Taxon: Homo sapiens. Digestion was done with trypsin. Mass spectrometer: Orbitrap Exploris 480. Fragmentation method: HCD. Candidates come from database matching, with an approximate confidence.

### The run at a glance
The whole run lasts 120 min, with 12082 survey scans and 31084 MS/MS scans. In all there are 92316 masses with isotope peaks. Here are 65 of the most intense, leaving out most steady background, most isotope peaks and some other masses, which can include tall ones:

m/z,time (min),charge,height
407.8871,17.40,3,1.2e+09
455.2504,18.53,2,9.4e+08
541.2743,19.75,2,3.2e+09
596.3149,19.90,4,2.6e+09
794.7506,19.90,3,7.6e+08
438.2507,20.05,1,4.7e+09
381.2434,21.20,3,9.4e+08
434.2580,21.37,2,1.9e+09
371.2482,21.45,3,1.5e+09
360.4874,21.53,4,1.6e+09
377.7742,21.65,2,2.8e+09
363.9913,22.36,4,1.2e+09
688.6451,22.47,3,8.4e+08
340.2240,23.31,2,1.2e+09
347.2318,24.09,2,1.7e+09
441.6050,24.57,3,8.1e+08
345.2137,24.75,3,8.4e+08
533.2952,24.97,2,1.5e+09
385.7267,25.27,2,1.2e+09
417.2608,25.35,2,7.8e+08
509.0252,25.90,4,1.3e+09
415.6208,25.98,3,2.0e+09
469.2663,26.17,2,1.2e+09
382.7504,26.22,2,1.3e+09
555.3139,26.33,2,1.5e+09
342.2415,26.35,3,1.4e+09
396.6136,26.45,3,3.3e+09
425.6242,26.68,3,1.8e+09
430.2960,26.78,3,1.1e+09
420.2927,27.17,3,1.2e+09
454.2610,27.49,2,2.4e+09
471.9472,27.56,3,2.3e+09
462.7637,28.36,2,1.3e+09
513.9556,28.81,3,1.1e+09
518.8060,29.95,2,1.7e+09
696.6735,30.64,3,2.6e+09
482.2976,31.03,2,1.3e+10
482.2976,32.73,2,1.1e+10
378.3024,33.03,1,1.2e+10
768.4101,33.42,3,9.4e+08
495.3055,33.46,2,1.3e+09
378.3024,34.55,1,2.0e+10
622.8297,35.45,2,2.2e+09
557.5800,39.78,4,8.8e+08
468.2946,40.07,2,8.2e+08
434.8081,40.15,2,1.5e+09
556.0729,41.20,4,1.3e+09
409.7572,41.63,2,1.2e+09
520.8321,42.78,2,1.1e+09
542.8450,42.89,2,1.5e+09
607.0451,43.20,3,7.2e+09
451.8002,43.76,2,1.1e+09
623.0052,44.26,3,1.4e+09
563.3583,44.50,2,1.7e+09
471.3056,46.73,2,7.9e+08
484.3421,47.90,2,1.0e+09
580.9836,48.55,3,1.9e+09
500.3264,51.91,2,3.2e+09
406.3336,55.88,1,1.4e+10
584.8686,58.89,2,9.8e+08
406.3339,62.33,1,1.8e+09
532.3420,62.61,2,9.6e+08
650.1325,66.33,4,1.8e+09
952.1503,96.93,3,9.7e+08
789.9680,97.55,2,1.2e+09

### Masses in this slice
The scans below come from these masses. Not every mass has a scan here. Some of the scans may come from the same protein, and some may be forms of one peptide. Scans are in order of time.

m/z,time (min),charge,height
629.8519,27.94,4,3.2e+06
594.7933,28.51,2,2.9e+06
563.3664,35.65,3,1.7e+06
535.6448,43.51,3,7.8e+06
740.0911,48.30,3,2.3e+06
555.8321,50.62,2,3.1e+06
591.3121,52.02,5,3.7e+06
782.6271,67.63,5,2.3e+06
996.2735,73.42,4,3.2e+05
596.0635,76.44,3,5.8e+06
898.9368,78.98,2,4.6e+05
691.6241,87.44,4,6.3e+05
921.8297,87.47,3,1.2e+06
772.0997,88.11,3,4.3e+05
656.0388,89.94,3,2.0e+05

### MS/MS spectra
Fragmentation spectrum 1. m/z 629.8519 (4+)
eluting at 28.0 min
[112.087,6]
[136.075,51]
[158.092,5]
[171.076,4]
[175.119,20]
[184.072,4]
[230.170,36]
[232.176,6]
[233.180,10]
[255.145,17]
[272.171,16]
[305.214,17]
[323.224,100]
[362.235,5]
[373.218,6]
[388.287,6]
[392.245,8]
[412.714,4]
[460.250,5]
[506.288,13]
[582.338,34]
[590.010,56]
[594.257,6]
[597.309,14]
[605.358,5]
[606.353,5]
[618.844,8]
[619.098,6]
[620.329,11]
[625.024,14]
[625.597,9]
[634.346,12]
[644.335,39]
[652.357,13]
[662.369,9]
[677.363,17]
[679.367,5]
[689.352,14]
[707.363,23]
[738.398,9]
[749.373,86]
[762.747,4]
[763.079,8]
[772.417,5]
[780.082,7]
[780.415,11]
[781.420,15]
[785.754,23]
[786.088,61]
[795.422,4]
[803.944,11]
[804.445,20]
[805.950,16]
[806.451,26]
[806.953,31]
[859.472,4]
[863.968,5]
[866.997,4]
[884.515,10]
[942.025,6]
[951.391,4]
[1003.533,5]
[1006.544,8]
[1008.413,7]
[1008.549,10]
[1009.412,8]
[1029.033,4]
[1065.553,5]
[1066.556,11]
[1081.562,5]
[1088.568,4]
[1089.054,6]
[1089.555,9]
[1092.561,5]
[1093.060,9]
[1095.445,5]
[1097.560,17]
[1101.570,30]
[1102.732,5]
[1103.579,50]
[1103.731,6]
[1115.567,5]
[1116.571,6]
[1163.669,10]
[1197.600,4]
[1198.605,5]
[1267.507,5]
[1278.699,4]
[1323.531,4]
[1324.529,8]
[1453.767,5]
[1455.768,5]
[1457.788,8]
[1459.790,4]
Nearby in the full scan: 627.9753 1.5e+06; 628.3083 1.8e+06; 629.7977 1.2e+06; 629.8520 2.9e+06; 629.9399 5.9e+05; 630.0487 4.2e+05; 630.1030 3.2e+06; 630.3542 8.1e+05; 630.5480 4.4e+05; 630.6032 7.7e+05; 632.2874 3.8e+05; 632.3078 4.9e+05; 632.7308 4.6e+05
Best candidate: [+304.2071]-SNQN[+0.9840]GK[+304.2071]DSK[+304.2071]PSSTPR (99%)
Peak assignments:
749.373	b4
590.010	y11 3+
644.335	y6
582.338	y8 2+
175.119	y1
677.363	b7 2+
305.214	intact tag
255.145	y2-NH3
272.171	y2
625.024	b9 3+
506.288	b2
634.346	b3
884.515	y11 2+
1163.669	y8
625.597	parent-NH3 4+
392.245	b1
112.087	imm R-NH3
373.218	y3
942.025	y12 2+
158.092	y1-NH3
606.353	a3
605.358	int(N[+0.9840]GK[+304.2071])
460.250	y4
1278.699	y9

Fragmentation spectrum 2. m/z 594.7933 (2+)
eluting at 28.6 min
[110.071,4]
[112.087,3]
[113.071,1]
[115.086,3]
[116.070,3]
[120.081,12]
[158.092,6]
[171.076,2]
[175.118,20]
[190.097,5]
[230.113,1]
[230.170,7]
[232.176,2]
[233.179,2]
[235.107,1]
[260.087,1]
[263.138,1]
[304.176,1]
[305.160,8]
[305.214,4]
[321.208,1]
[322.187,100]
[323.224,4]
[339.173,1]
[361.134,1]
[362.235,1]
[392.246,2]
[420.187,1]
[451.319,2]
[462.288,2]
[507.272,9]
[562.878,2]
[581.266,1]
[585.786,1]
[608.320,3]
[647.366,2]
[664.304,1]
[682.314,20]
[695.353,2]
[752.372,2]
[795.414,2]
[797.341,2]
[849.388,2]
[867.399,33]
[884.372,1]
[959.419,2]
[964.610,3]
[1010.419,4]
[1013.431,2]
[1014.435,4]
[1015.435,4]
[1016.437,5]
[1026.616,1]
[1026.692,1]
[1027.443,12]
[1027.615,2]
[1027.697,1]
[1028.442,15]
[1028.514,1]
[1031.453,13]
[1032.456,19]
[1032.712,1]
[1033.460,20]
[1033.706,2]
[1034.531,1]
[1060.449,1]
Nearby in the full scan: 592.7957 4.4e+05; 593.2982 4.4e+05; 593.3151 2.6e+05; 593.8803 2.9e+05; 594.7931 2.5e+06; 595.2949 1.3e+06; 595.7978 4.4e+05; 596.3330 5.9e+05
Best candidate: [+304.2071]-SDTSGDFR (99%)
Peak assignments:
322.187	y2
867.399	b6
175.118	y1
682.314	y6
120.081	imm F
507.272	b2
305.160	y2-NH3
158.092	y1-NH3
305.214	intact tag
608.320	b3
112.087	imm R-NH3
752.372	b5
392.246	b1
797.341	y7
695.353	b4
849.388	b6-H2O
664.304	y6-H2O
420.187	y3-NH3
581.266	y5
585.786	parent-H2O 2+
260.087	int(SGD)
304.176	y2-H2O
361.134	int(DTSG)

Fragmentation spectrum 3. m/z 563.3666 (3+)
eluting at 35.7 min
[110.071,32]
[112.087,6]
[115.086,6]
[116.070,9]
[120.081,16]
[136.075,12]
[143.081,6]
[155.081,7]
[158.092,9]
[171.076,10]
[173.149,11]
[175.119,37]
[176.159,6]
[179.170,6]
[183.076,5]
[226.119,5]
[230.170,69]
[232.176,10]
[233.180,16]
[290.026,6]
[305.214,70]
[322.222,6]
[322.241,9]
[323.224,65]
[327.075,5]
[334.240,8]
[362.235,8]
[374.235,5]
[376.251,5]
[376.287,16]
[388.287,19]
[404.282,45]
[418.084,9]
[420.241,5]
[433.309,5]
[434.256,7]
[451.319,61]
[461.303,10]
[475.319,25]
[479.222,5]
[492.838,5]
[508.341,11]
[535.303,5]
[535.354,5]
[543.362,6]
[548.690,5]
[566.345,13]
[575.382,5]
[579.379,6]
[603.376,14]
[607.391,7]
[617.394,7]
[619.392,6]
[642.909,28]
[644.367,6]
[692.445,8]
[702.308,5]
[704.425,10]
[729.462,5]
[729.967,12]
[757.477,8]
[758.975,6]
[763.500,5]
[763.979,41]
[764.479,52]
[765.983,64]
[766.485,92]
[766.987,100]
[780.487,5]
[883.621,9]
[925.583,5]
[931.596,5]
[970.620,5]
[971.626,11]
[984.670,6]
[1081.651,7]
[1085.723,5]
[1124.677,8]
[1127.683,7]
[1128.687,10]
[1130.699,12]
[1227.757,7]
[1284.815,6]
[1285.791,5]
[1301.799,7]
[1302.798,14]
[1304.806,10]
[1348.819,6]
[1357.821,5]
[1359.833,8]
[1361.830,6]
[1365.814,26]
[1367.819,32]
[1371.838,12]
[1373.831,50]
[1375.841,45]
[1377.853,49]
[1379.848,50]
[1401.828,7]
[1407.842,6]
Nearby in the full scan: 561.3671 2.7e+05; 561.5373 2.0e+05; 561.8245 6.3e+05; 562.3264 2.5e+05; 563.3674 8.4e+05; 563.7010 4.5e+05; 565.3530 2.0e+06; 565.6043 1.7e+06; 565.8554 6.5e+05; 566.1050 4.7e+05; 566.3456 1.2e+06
Best candidate: [+304.2071]-VAQTTK[+304.2071]K[+304.2071] (99%)
Peak assignments:
305.214	intact tag
451.319	y1
404.282	b1
642.909	y6 2+
475.319	b2
376.287	a1
603.376	b3
704.425	b4
883.621	y2
607.391	y5 2+
984.670	y3
543.362	y4 2+
619.392	b6 2+
1284.815	y6
492.838	y3 2+
575.382	a3
1085.723	y4
433.309	y1-H2O

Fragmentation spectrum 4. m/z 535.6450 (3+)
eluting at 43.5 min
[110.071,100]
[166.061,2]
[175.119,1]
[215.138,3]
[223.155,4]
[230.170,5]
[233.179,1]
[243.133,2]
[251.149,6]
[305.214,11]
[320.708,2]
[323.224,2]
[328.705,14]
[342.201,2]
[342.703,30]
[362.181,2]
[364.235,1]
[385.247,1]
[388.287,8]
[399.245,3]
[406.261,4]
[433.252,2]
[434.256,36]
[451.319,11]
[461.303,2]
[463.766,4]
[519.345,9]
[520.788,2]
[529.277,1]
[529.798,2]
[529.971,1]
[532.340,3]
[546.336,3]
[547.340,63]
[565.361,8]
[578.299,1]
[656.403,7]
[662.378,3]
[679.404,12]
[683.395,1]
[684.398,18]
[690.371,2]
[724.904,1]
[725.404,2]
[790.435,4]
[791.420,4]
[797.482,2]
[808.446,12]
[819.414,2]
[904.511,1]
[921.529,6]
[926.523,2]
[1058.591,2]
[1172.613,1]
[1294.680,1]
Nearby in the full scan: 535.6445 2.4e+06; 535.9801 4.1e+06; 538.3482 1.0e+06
Best candidate: [+304.2071]-EIHLENNK[+304.2071] (99%)
Peak assignments:
110.071	imm H
547.340	b2
434.256	b1
342.703	b3 2+
684.398	b3
679.404	y3
808.446	y4
451.319	y1
305.214	intact tag
519.345	a2
565.361	y2
656.403	a3
251.149	int(IH)
921.529	y5
223.155	int(IH-CO)
790.435	y4-H2O
463.766	b5 2+
406.261	a1
791.420	y4-NH3
399.245	b4 2+
662.378	y3-NH3
215.138	int(LE-CO)
520.788	b6 2+
243.133	int(LE)
797.482	b4
529.798	y6 2+
926.523	b5
1058.591	y6
364.235	int(IHL)
904.511	y5-NH3
529.971	parent-NH3 3+

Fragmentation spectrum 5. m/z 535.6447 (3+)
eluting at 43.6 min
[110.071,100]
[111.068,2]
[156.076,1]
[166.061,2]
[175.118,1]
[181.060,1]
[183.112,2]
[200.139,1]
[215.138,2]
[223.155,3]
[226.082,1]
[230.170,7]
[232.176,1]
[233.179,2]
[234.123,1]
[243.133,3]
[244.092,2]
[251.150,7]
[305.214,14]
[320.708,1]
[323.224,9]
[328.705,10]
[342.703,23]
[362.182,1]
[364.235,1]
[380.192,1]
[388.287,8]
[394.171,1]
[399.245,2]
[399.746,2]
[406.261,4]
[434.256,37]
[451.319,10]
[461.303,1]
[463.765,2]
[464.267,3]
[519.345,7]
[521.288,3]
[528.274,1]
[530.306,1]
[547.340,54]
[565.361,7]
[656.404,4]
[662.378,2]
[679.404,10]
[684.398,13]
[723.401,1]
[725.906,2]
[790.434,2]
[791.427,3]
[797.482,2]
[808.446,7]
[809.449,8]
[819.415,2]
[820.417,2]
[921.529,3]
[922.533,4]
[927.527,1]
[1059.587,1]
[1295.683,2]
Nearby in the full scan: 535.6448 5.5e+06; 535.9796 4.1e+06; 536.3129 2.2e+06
The same precursor as scan 4 and at about the same time. Shared peaks include that scan's b4, b4 2+, b5 2+, y1, y2, y3, y4 and y5.
Best candidate: [+304.2071]-EIHLENNK[+304.2071] (99%)
Peak assignments:
110.071	imm H
547.340	b2
434.256	b1
342.703	b3 2+
305.214	intact tag
684.398	b3
451.319	y1
679.404	y3
565.361	y2
808.446	y4
519.345	a2
251.150	int(IH)
656.404	a3
406.261	a1
791.427	y4-NH3
223.155	int(IH-CO)
243.133	int(LE)
921.529	y5
521.288	y6-NH3 2+
215.138	int(LE-CO)
463.765	b5 2+
790.434	y4-H2O
662.378	y3-NH3
399.245	b4 2+
244.092	int(EN)
797.482	b4
364.235	int(IHL)
362.182	int(HLE-H2O)
226.082	int(EN-H2O)
380.192	int(HLE)

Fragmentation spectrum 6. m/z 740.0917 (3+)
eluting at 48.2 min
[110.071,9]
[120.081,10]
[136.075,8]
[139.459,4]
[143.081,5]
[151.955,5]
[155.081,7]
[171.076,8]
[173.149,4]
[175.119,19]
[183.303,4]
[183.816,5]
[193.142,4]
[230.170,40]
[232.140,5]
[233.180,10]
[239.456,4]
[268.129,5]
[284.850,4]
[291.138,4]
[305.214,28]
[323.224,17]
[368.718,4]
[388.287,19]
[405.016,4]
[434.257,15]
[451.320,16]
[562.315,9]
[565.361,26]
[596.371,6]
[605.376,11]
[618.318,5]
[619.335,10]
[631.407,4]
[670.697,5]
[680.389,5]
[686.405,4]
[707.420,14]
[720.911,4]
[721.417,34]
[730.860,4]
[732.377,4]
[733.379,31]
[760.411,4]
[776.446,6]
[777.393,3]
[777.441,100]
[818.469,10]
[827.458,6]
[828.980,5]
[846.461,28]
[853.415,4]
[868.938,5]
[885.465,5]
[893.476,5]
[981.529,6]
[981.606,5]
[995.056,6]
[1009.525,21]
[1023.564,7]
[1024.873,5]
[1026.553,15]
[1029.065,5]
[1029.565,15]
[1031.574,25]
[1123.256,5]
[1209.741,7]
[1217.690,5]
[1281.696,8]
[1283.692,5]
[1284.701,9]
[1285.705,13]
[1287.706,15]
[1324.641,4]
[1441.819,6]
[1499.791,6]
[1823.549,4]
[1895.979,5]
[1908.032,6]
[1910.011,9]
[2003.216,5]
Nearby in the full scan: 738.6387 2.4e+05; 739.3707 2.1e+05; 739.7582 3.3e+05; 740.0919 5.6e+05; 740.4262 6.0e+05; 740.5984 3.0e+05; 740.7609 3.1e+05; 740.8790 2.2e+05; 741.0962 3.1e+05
Best candidate: [+304.2071]-EQGNIYK[+304.2071]PN[+0.9840]NK[+304.2071] (98%)
Peak assignments:
777.441	y4
721.417	b7 2+
733.379	b4
846.461	b5
305.214	intact tag
565.361	y2
1009.525	b6
451.320	y1
434.257	b1
605.376	y5 2+
818.469	a5
619.335	b3
562.315	b2
136.075	imm Y
1209.741	y5
827.458	b9 2+
1441.819	b7
981.529	a6
596.371	int(YK[+304.2071])
680.389	y3
828.980	y9 2+
760.411	y4-NH3

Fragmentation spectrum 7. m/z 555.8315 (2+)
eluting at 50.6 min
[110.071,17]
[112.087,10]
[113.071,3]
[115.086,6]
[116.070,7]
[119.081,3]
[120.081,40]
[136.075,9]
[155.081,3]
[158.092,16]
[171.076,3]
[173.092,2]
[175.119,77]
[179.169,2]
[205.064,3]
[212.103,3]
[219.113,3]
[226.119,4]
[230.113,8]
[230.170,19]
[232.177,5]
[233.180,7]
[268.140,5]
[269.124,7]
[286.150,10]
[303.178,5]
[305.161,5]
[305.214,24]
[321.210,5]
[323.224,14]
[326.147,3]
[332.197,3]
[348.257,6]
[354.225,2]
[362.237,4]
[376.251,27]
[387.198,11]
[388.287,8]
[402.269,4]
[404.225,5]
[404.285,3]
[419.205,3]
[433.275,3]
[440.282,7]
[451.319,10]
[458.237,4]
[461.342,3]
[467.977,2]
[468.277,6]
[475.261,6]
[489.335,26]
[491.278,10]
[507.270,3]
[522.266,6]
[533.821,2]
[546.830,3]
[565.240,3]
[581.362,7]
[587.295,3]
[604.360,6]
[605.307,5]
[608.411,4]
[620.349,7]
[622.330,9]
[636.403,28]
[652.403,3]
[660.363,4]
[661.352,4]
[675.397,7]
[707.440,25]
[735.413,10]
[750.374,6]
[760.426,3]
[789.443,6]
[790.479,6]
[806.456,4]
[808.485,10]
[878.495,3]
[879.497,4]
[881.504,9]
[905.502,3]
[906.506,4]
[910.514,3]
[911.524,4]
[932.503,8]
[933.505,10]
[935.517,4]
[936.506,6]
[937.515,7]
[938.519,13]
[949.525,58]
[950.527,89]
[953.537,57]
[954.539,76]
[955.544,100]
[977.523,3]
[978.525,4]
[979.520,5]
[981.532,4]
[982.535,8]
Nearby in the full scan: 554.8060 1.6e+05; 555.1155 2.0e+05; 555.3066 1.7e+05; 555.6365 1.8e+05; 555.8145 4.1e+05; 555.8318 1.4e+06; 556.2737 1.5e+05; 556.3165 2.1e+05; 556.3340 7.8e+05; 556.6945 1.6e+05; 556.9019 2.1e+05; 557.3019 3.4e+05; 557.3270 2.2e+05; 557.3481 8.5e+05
Best candidate: [+304.2071]-AIFATQR (50%); [+304.2071]-ALFATQR (50%)
Peak assignments, assuming the first:
175.119	y1
120.081	imm F
636.403	b3
376.251	b1
489.335	b2
707.440	b4
305.214	intact tag
158.092	y1-NH3
387.198	y3-NH3
808.485	b5
286.150	y2-NH3
735.413	y6
112.087	imm R-NH3
622.330	y5
790.479	b5-H2O
348.257	a1
475.261	y4
404.225	y3
303.178	y2
605.307	y5-NH3
458.237	y4-NH3
608.411	a3
546.830	parent-H2O 2+
461.342	a2
332.197	int(IFA)

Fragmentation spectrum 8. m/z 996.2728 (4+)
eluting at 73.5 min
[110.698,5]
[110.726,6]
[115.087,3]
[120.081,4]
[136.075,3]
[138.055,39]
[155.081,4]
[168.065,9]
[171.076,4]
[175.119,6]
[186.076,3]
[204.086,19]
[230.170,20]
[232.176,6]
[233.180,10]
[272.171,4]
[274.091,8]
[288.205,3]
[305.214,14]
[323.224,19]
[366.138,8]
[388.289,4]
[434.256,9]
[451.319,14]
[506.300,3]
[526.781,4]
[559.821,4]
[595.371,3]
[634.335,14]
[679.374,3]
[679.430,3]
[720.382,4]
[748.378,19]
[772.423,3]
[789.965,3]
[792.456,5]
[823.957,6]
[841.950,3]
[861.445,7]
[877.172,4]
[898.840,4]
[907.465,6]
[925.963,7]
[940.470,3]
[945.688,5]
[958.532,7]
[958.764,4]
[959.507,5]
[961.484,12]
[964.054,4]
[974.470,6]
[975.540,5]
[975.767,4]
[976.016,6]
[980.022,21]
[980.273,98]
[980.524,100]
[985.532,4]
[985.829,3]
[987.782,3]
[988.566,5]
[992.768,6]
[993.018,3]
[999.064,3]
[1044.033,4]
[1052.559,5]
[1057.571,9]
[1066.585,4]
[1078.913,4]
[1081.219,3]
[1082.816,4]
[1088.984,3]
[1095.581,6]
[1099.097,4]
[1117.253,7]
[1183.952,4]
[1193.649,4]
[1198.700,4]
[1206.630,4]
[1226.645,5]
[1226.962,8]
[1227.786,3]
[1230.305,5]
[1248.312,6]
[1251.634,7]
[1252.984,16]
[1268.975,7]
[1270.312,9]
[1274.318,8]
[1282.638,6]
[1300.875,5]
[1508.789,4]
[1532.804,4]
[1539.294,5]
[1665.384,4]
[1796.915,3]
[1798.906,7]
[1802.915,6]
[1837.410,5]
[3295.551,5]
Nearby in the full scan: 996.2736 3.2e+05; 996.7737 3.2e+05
Best candidate: [+304.2071]-EAENPEGEEK[+304.2071]EAATLEVERPLPM[+15.9949]EVEK[+304.2071] (99%)
Peak assignments:
980.524	parent-CH4SO 4+ isotope
980.273	parent-CH4SO 4+
748.378	b4
451.319	y1
305.214	intact tag
634.335	b3
961.484	b12 2+
1057.571	y16-H2O 2+
434.256	b1
925.963	b11 2+
861.445	b10 2+
823.957	y11 2+
1282.638	b18 2+
974.470	b6
907.465	b19 3+
1052.559	y6
988.566	y6-CH4SO
720.382	a4
1078.913	y23 3+
1198.700	y8-CH4SO
526.781	y6 2+
1066.585	y16 2+
679.430	y3

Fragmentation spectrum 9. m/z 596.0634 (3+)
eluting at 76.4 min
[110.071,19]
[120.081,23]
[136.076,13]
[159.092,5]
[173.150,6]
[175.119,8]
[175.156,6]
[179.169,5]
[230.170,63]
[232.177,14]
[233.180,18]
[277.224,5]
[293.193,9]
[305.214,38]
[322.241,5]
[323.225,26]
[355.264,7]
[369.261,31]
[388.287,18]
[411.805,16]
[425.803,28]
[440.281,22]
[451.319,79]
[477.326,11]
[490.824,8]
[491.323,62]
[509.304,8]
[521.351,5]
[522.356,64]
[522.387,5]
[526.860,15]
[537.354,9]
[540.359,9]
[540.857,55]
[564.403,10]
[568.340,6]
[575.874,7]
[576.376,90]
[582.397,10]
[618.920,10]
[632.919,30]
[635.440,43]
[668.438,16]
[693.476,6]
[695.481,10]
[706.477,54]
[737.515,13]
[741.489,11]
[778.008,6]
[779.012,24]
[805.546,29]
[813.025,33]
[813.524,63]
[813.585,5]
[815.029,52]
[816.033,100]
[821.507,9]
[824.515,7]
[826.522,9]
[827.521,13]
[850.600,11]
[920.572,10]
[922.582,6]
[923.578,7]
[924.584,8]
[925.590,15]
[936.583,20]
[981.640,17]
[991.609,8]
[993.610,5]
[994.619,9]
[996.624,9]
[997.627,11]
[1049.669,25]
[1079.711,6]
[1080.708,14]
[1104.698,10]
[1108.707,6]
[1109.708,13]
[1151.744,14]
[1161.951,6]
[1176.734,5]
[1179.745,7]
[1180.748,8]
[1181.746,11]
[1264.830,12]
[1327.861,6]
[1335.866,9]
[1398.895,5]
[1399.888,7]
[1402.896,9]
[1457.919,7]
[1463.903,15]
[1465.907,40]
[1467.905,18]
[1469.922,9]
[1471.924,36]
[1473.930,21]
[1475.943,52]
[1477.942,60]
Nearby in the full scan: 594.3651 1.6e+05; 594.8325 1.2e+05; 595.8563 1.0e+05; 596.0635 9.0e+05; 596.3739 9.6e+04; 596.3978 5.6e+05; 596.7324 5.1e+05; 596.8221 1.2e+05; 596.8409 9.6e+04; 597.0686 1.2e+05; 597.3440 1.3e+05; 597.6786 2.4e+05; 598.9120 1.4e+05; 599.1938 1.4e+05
Best candidate: [+304.2071]-K[+304.2071]LMVALAK[+304.2071] (99%)
Peak assignments:
576.376	b5 2+
451.319	y1
522.356	y2
491.323	b3 2+
540.857	b4 2+
706.477	y4
635.440	y3
305.214	intact tag
369.261	b1 2+
632.919	b6 2+
805.546	y5
425.803	b2 2+
1049.669	y7
936.583	y6
981.640	b3
668.438	b7 2+
1151.744	b5
1080.708	b4
737.515	b1
1264.830	b6
850.600	b2
1335.866	b7

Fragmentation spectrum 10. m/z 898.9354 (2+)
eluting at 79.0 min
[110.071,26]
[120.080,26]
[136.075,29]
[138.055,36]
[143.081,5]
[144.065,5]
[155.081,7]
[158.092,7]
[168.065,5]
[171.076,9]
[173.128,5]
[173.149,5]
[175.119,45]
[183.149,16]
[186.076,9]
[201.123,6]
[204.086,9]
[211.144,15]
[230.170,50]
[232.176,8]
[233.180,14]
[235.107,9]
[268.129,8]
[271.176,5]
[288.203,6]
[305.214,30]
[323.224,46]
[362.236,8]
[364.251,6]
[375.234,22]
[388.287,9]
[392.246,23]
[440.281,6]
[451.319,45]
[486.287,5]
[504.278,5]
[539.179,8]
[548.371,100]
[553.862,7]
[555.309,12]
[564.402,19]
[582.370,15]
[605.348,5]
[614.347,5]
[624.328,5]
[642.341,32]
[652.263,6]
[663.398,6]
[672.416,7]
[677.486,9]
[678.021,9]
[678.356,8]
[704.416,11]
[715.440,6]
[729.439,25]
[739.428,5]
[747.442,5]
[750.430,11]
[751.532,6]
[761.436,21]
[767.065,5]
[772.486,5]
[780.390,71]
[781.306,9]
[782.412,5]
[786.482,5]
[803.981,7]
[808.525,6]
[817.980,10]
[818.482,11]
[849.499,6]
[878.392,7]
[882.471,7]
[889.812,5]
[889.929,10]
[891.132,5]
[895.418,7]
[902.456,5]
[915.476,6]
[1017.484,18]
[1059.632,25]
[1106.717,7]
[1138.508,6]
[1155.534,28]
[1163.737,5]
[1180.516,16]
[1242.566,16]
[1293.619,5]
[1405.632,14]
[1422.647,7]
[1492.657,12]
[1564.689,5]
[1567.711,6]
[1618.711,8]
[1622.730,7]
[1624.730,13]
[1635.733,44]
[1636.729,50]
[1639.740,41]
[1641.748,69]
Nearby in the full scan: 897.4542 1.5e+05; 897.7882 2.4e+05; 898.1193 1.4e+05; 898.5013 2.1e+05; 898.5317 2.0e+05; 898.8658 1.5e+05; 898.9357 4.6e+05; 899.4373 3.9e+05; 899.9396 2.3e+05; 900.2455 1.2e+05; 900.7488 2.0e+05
Best candidate: [+304.2071]-SYSPYDM[+31.9898]LESIR (90%)
Peak assignments:
780.390	y6
175.119	y1
642.341	b3
305.214	intact tag
136.075	imm Y
1155.534	y9
392.246	b1
375.234	y3
1017.484	b6
1242.566	y10
1180.516	b7
1405.632	y11
555.309	b2
889.929	parent-H2O 2+
781.306	int(PYDM[+31.9898]LE)
539.179	int(PYDM[+31.9898])
1422.647	b9
158.092	y1-NH3
895.418	y7
878.392	y7-NH3
364.251	a1
1138.508	y9-NH3
288.203	y2
652.263	int(PYDM[+31.9898]L)
271.176	y2-NH3
504.278	y4
614.347	a3
624.328	b3-H2O
902.456	b5

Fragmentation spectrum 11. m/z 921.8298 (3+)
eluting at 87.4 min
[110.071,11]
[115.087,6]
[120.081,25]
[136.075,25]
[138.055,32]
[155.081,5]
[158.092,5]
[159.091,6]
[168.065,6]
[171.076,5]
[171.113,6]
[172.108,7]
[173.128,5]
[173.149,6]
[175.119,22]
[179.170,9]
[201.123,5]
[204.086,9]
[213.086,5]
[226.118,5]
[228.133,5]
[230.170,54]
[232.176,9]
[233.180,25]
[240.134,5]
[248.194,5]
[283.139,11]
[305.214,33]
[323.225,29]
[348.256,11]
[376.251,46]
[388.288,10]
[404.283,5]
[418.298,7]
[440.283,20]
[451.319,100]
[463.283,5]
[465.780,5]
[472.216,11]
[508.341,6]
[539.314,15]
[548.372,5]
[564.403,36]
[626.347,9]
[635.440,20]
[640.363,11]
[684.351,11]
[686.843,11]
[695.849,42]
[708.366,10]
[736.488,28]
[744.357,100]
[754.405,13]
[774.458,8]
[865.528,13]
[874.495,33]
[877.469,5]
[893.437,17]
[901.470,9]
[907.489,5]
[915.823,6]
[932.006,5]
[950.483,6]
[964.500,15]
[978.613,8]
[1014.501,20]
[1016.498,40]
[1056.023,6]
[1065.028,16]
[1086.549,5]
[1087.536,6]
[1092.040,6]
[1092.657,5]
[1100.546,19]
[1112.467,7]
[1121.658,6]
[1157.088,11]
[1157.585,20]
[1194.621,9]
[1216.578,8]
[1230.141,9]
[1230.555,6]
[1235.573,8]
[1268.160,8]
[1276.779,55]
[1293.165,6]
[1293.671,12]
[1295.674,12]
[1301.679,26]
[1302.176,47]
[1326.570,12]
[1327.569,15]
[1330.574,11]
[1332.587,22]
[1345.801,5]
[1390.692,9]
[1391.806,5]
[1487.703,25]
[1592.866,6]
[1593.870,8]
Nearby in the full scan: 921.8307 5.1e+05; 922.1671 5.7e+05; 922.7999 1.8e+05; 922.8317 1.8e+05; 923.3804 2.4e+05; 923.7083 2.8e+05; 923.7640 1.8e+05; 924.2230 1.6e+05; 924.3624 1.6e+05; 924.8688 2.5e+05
Best candidate: [+304.2071]-AYTNFDAERDALNIETAIK[+304.2071] (99%)
Peak assignments:
451.319	y1
744.357	b10 2+
1276.779	y9
376.251	b1
1016.498	b6
564.403	y2
305.214	intact tag
874.495	y13 2+
736.488	y4
1487.703	b10
136.075	imm Y
120.081	imm F
635.440	y3
1014.501	b15 2+
1157.585	b18 2+ isotope
1100.546	b17 2+
893.437	b13 2+
1065.028	b16 2+
539.314	b2
754.405	b4
865.528	y5
1157.088	b18 2+
640.363	b3
686.843	b9 2+
348.256	a1
472.216	int(DAER)
1194.621	y18 2+
901.470	b5
978.613	y6
774.458	y11 2+
1216.578	b8
1056.023	b16-H2O 2+
1087.536	b7
1092.040	b17-NH3 2+
915.823	parent-H2O 3+
1391.806	y10
932.006	y14 2+
1092.657	y7
228.133	int(LN)

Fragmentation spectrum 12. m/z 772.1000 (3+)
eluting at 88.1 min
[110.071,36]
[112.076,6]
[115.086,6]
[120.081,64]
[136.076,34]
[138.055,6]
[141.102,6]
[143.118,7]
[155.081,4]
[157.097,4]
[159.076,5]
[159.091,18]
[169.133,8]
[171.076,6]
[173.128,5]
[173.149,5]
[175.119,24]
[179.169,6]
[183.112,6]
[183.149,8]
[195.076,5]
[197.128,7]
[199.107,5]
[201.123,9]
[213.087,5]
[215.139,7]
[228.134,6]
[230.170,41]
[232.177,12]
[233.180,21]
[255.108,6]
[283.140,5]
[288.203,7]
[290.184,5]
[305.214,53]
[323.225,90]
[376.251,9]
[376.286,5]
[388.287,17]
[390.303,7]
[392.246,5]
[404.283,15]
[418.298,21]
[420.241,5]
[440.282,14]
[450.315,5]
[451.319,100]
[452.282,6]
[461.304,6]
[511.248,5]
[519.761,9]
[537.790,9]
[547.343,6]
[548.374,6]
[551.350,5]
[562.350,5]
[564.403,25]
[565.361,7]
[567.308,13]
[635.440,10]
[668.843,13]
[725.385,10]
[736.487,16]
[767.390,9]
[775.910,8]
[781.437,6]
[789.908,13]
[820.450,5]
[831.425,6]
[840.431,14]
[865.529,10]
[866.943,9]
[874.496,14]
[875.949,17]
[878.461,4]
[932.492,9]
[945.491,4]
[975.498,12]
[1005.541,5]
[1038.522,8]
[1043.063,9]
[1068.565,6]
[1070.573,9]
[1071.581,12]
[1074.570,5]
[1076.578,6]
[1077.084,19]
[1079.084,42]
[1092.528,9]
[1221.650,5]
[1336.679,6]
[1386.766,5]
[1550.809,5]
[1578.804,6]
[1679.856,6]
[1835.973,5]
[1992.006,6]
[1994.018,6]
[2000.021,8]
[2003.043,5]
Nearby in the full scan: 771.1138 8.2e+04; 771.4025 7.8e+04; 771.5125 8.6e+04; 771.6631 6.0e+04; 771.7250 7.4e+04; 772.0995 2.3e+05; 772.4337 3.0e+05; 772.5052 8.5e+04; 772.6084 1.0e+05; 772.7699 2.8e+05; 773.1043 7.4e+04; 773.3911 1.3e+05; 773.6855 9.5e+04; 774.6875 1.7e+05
Against scan 11, the neutral mass is about 449.19 Da lighter. Recurring here: that scan's y1, y2, y3, y4, y5 and y13 2+. Moved by the same mass, divided by the ion's charge: that scan's b5 to 452.282 (b1 here), b6 to 567.308 (b2 here), b8 to 767.390 (b4 here), b10 to 1038.522 (b6 here), b10 2+ to 519.761 (b6 2+ here).
Best candidate: [+304.2071]-FDAERDALNIETAIK[+304.2071] (99%)
Peak assignments:
451.319	y1
120.081	imm F
305.214	intact tag
564.403	y2
875.949	b13 2+
736.487	y4
840.431	b12 2+
874.496	y13 2+
789.908	b11 2+
668.843	b9 2+
567.308	b2
635.440	y3
865.529	y5
725.385	b10 2+
932.492	b14 2+
767.390	b4
519.761	b6 2+
866.943	b13-H2O 2+
1092.528	b7-NH3
1038.522	b6
1679.856	b12
831.425	b12-H2O 2+
452.282	b1
1336.679	b9
1578.804	b11
511.248	b6-NH3 2+
1550.809	a11

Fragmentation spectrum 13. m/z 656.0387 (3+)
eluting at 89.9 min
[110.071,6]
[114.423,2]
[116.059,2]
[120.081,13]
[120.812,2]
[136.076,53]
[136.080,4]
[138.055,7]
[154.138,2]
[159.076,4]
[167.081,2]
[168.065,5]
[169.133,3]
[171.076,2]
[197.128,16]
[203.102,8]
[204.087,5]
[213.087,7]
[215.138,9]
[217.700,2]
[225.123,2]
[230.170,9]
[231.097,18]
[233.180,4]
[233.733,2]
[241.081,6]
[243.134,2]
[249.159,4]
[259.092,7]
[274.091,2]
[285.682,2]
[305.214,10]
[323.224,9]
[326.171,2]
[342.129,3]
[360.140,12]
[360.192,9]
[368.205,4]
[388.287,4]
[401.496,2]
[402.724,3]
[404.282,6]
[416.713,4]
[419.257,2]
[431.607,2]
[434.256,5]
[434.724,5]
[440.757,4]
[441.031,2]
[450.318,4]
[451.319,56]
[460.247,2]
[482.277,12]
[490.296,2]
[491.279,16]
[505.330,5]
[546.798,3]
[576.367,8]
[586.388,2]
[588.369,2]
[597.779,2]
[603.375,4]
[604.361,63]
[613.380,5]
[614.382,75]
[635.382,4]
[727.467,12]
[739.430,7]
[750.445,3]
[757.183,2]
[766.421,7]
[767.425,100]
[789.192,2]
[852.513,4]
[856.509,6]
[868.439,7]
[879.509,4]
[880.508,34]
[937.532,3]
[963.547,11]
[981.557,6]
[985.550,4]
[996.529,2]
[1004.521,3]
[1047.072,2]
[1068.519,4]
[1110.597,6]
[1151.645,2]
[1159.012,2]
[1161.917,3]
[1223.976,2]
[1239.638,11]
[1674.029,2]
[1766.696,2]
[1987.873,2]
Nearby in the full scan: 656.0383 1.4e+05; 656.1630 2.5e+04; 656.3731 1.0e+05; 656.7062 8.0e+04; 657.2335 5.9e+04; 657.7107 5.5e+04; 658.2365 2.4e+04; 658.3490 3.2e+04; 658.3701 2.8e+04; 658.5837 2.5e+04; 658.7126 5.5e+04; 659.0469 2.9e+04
Best candidate: [+304.2071]-EGLYITEEIYK[+304.2071] (99%)
Peak assignments:
767.425	b4
614.382	y2
604.361	b3
451.319	y1
136.076	imm Y
880.508	b5
231.097	int(TE)
491.279	b2
197.128	int(IT-H2O)
360.140	int(TEE)
727.467	y3
1239.638	b8
963.547	b6-H2O
305.214	intact tag
215.138	int(IT)
576.367	a3
203.102	int(TE-CO)
739.430	a4
259.092	int(EE)
213.087	int(TE-H2O)
856.509	y4
241.081	int(EE-H2O)
981.557	b6
1110.597	b7
434.256	b1
985.550	y5
852.513	a5
342.129	int(TEE-H2O)
243.134	int(EI)
225.123	int(EI-H2O)

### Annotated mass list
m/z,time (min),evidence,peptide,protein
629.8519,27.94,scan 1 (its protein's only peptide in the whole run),[+304.2071]-SNQN[+0.9840]GK[+304.2071]DSK[+304.2071]PSSTPR,NPM1 (rests on one peptide)
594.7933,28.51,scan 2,[+304.2071]-SDTSGDFR,ANXA2 (or a close relative)
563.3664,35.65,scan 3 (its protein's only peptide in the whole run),[+304.2071]-VAQTTK[+304.2071]K[+304.2071],PDAP1 (rests on one peptide)
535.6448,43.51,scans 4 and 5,[+304.2071]-EIHLENNK[+304.2071],ASPN
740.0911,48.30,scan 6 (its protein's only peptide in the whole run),[+304.2071]-EQGNIYK[+304.2071]PN[+0.9840]NK[+304.2071],CAV1 (rests on one peptide)
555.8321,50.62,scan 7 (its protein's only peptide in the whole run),[+304.2071]-AIFATQR (I or L uncertain),GYS1 (or a close relative) (rests on one peptide)
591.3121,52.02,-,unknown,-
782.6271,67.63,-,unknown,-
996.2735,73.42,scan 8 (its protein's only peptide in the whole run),[+304.2071]-EAENPEGEEK[+304.2071]EAATLEVERPLPM[+15.9949]EVEK[+304.2071],HDGF (rests on one peptide)
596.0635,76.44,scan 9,[+304.2071]-K[+304.2071]LMVALAK[+304.2071],ANXA2 (or a close relative)
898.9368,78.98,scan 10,[+304.2071]-SYSPYDM[+31.9898]LESIR,ANXA2 (or a close relative)
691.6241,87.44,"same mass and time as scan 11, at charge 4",[+304.2071]-AYTNFDAERDALNIETAIK[+304.2071],ANXA2 (or a close relative)
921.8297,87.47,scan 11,[+304.2071]-AYTNFDAERDALNIETAIK[+304.2071],ANXA2 (or a close relative)
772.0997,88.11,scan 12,[+304.2071]-FDAERDALNIETAIK[+304.2071],ANXA2 (or a close relative)
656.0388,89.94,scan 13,[+304.2071]-EGLYITEEIYK[+304.2071],ARG1

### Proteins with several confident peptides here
- Scans 2, 9, 10, 11 and 12: 5 peptides of Annexin A2 (ANXA2, P07355). These scans cover residues 29-47, 161-176 and 234-245 of its 339 residues. Each could also come from a close relative.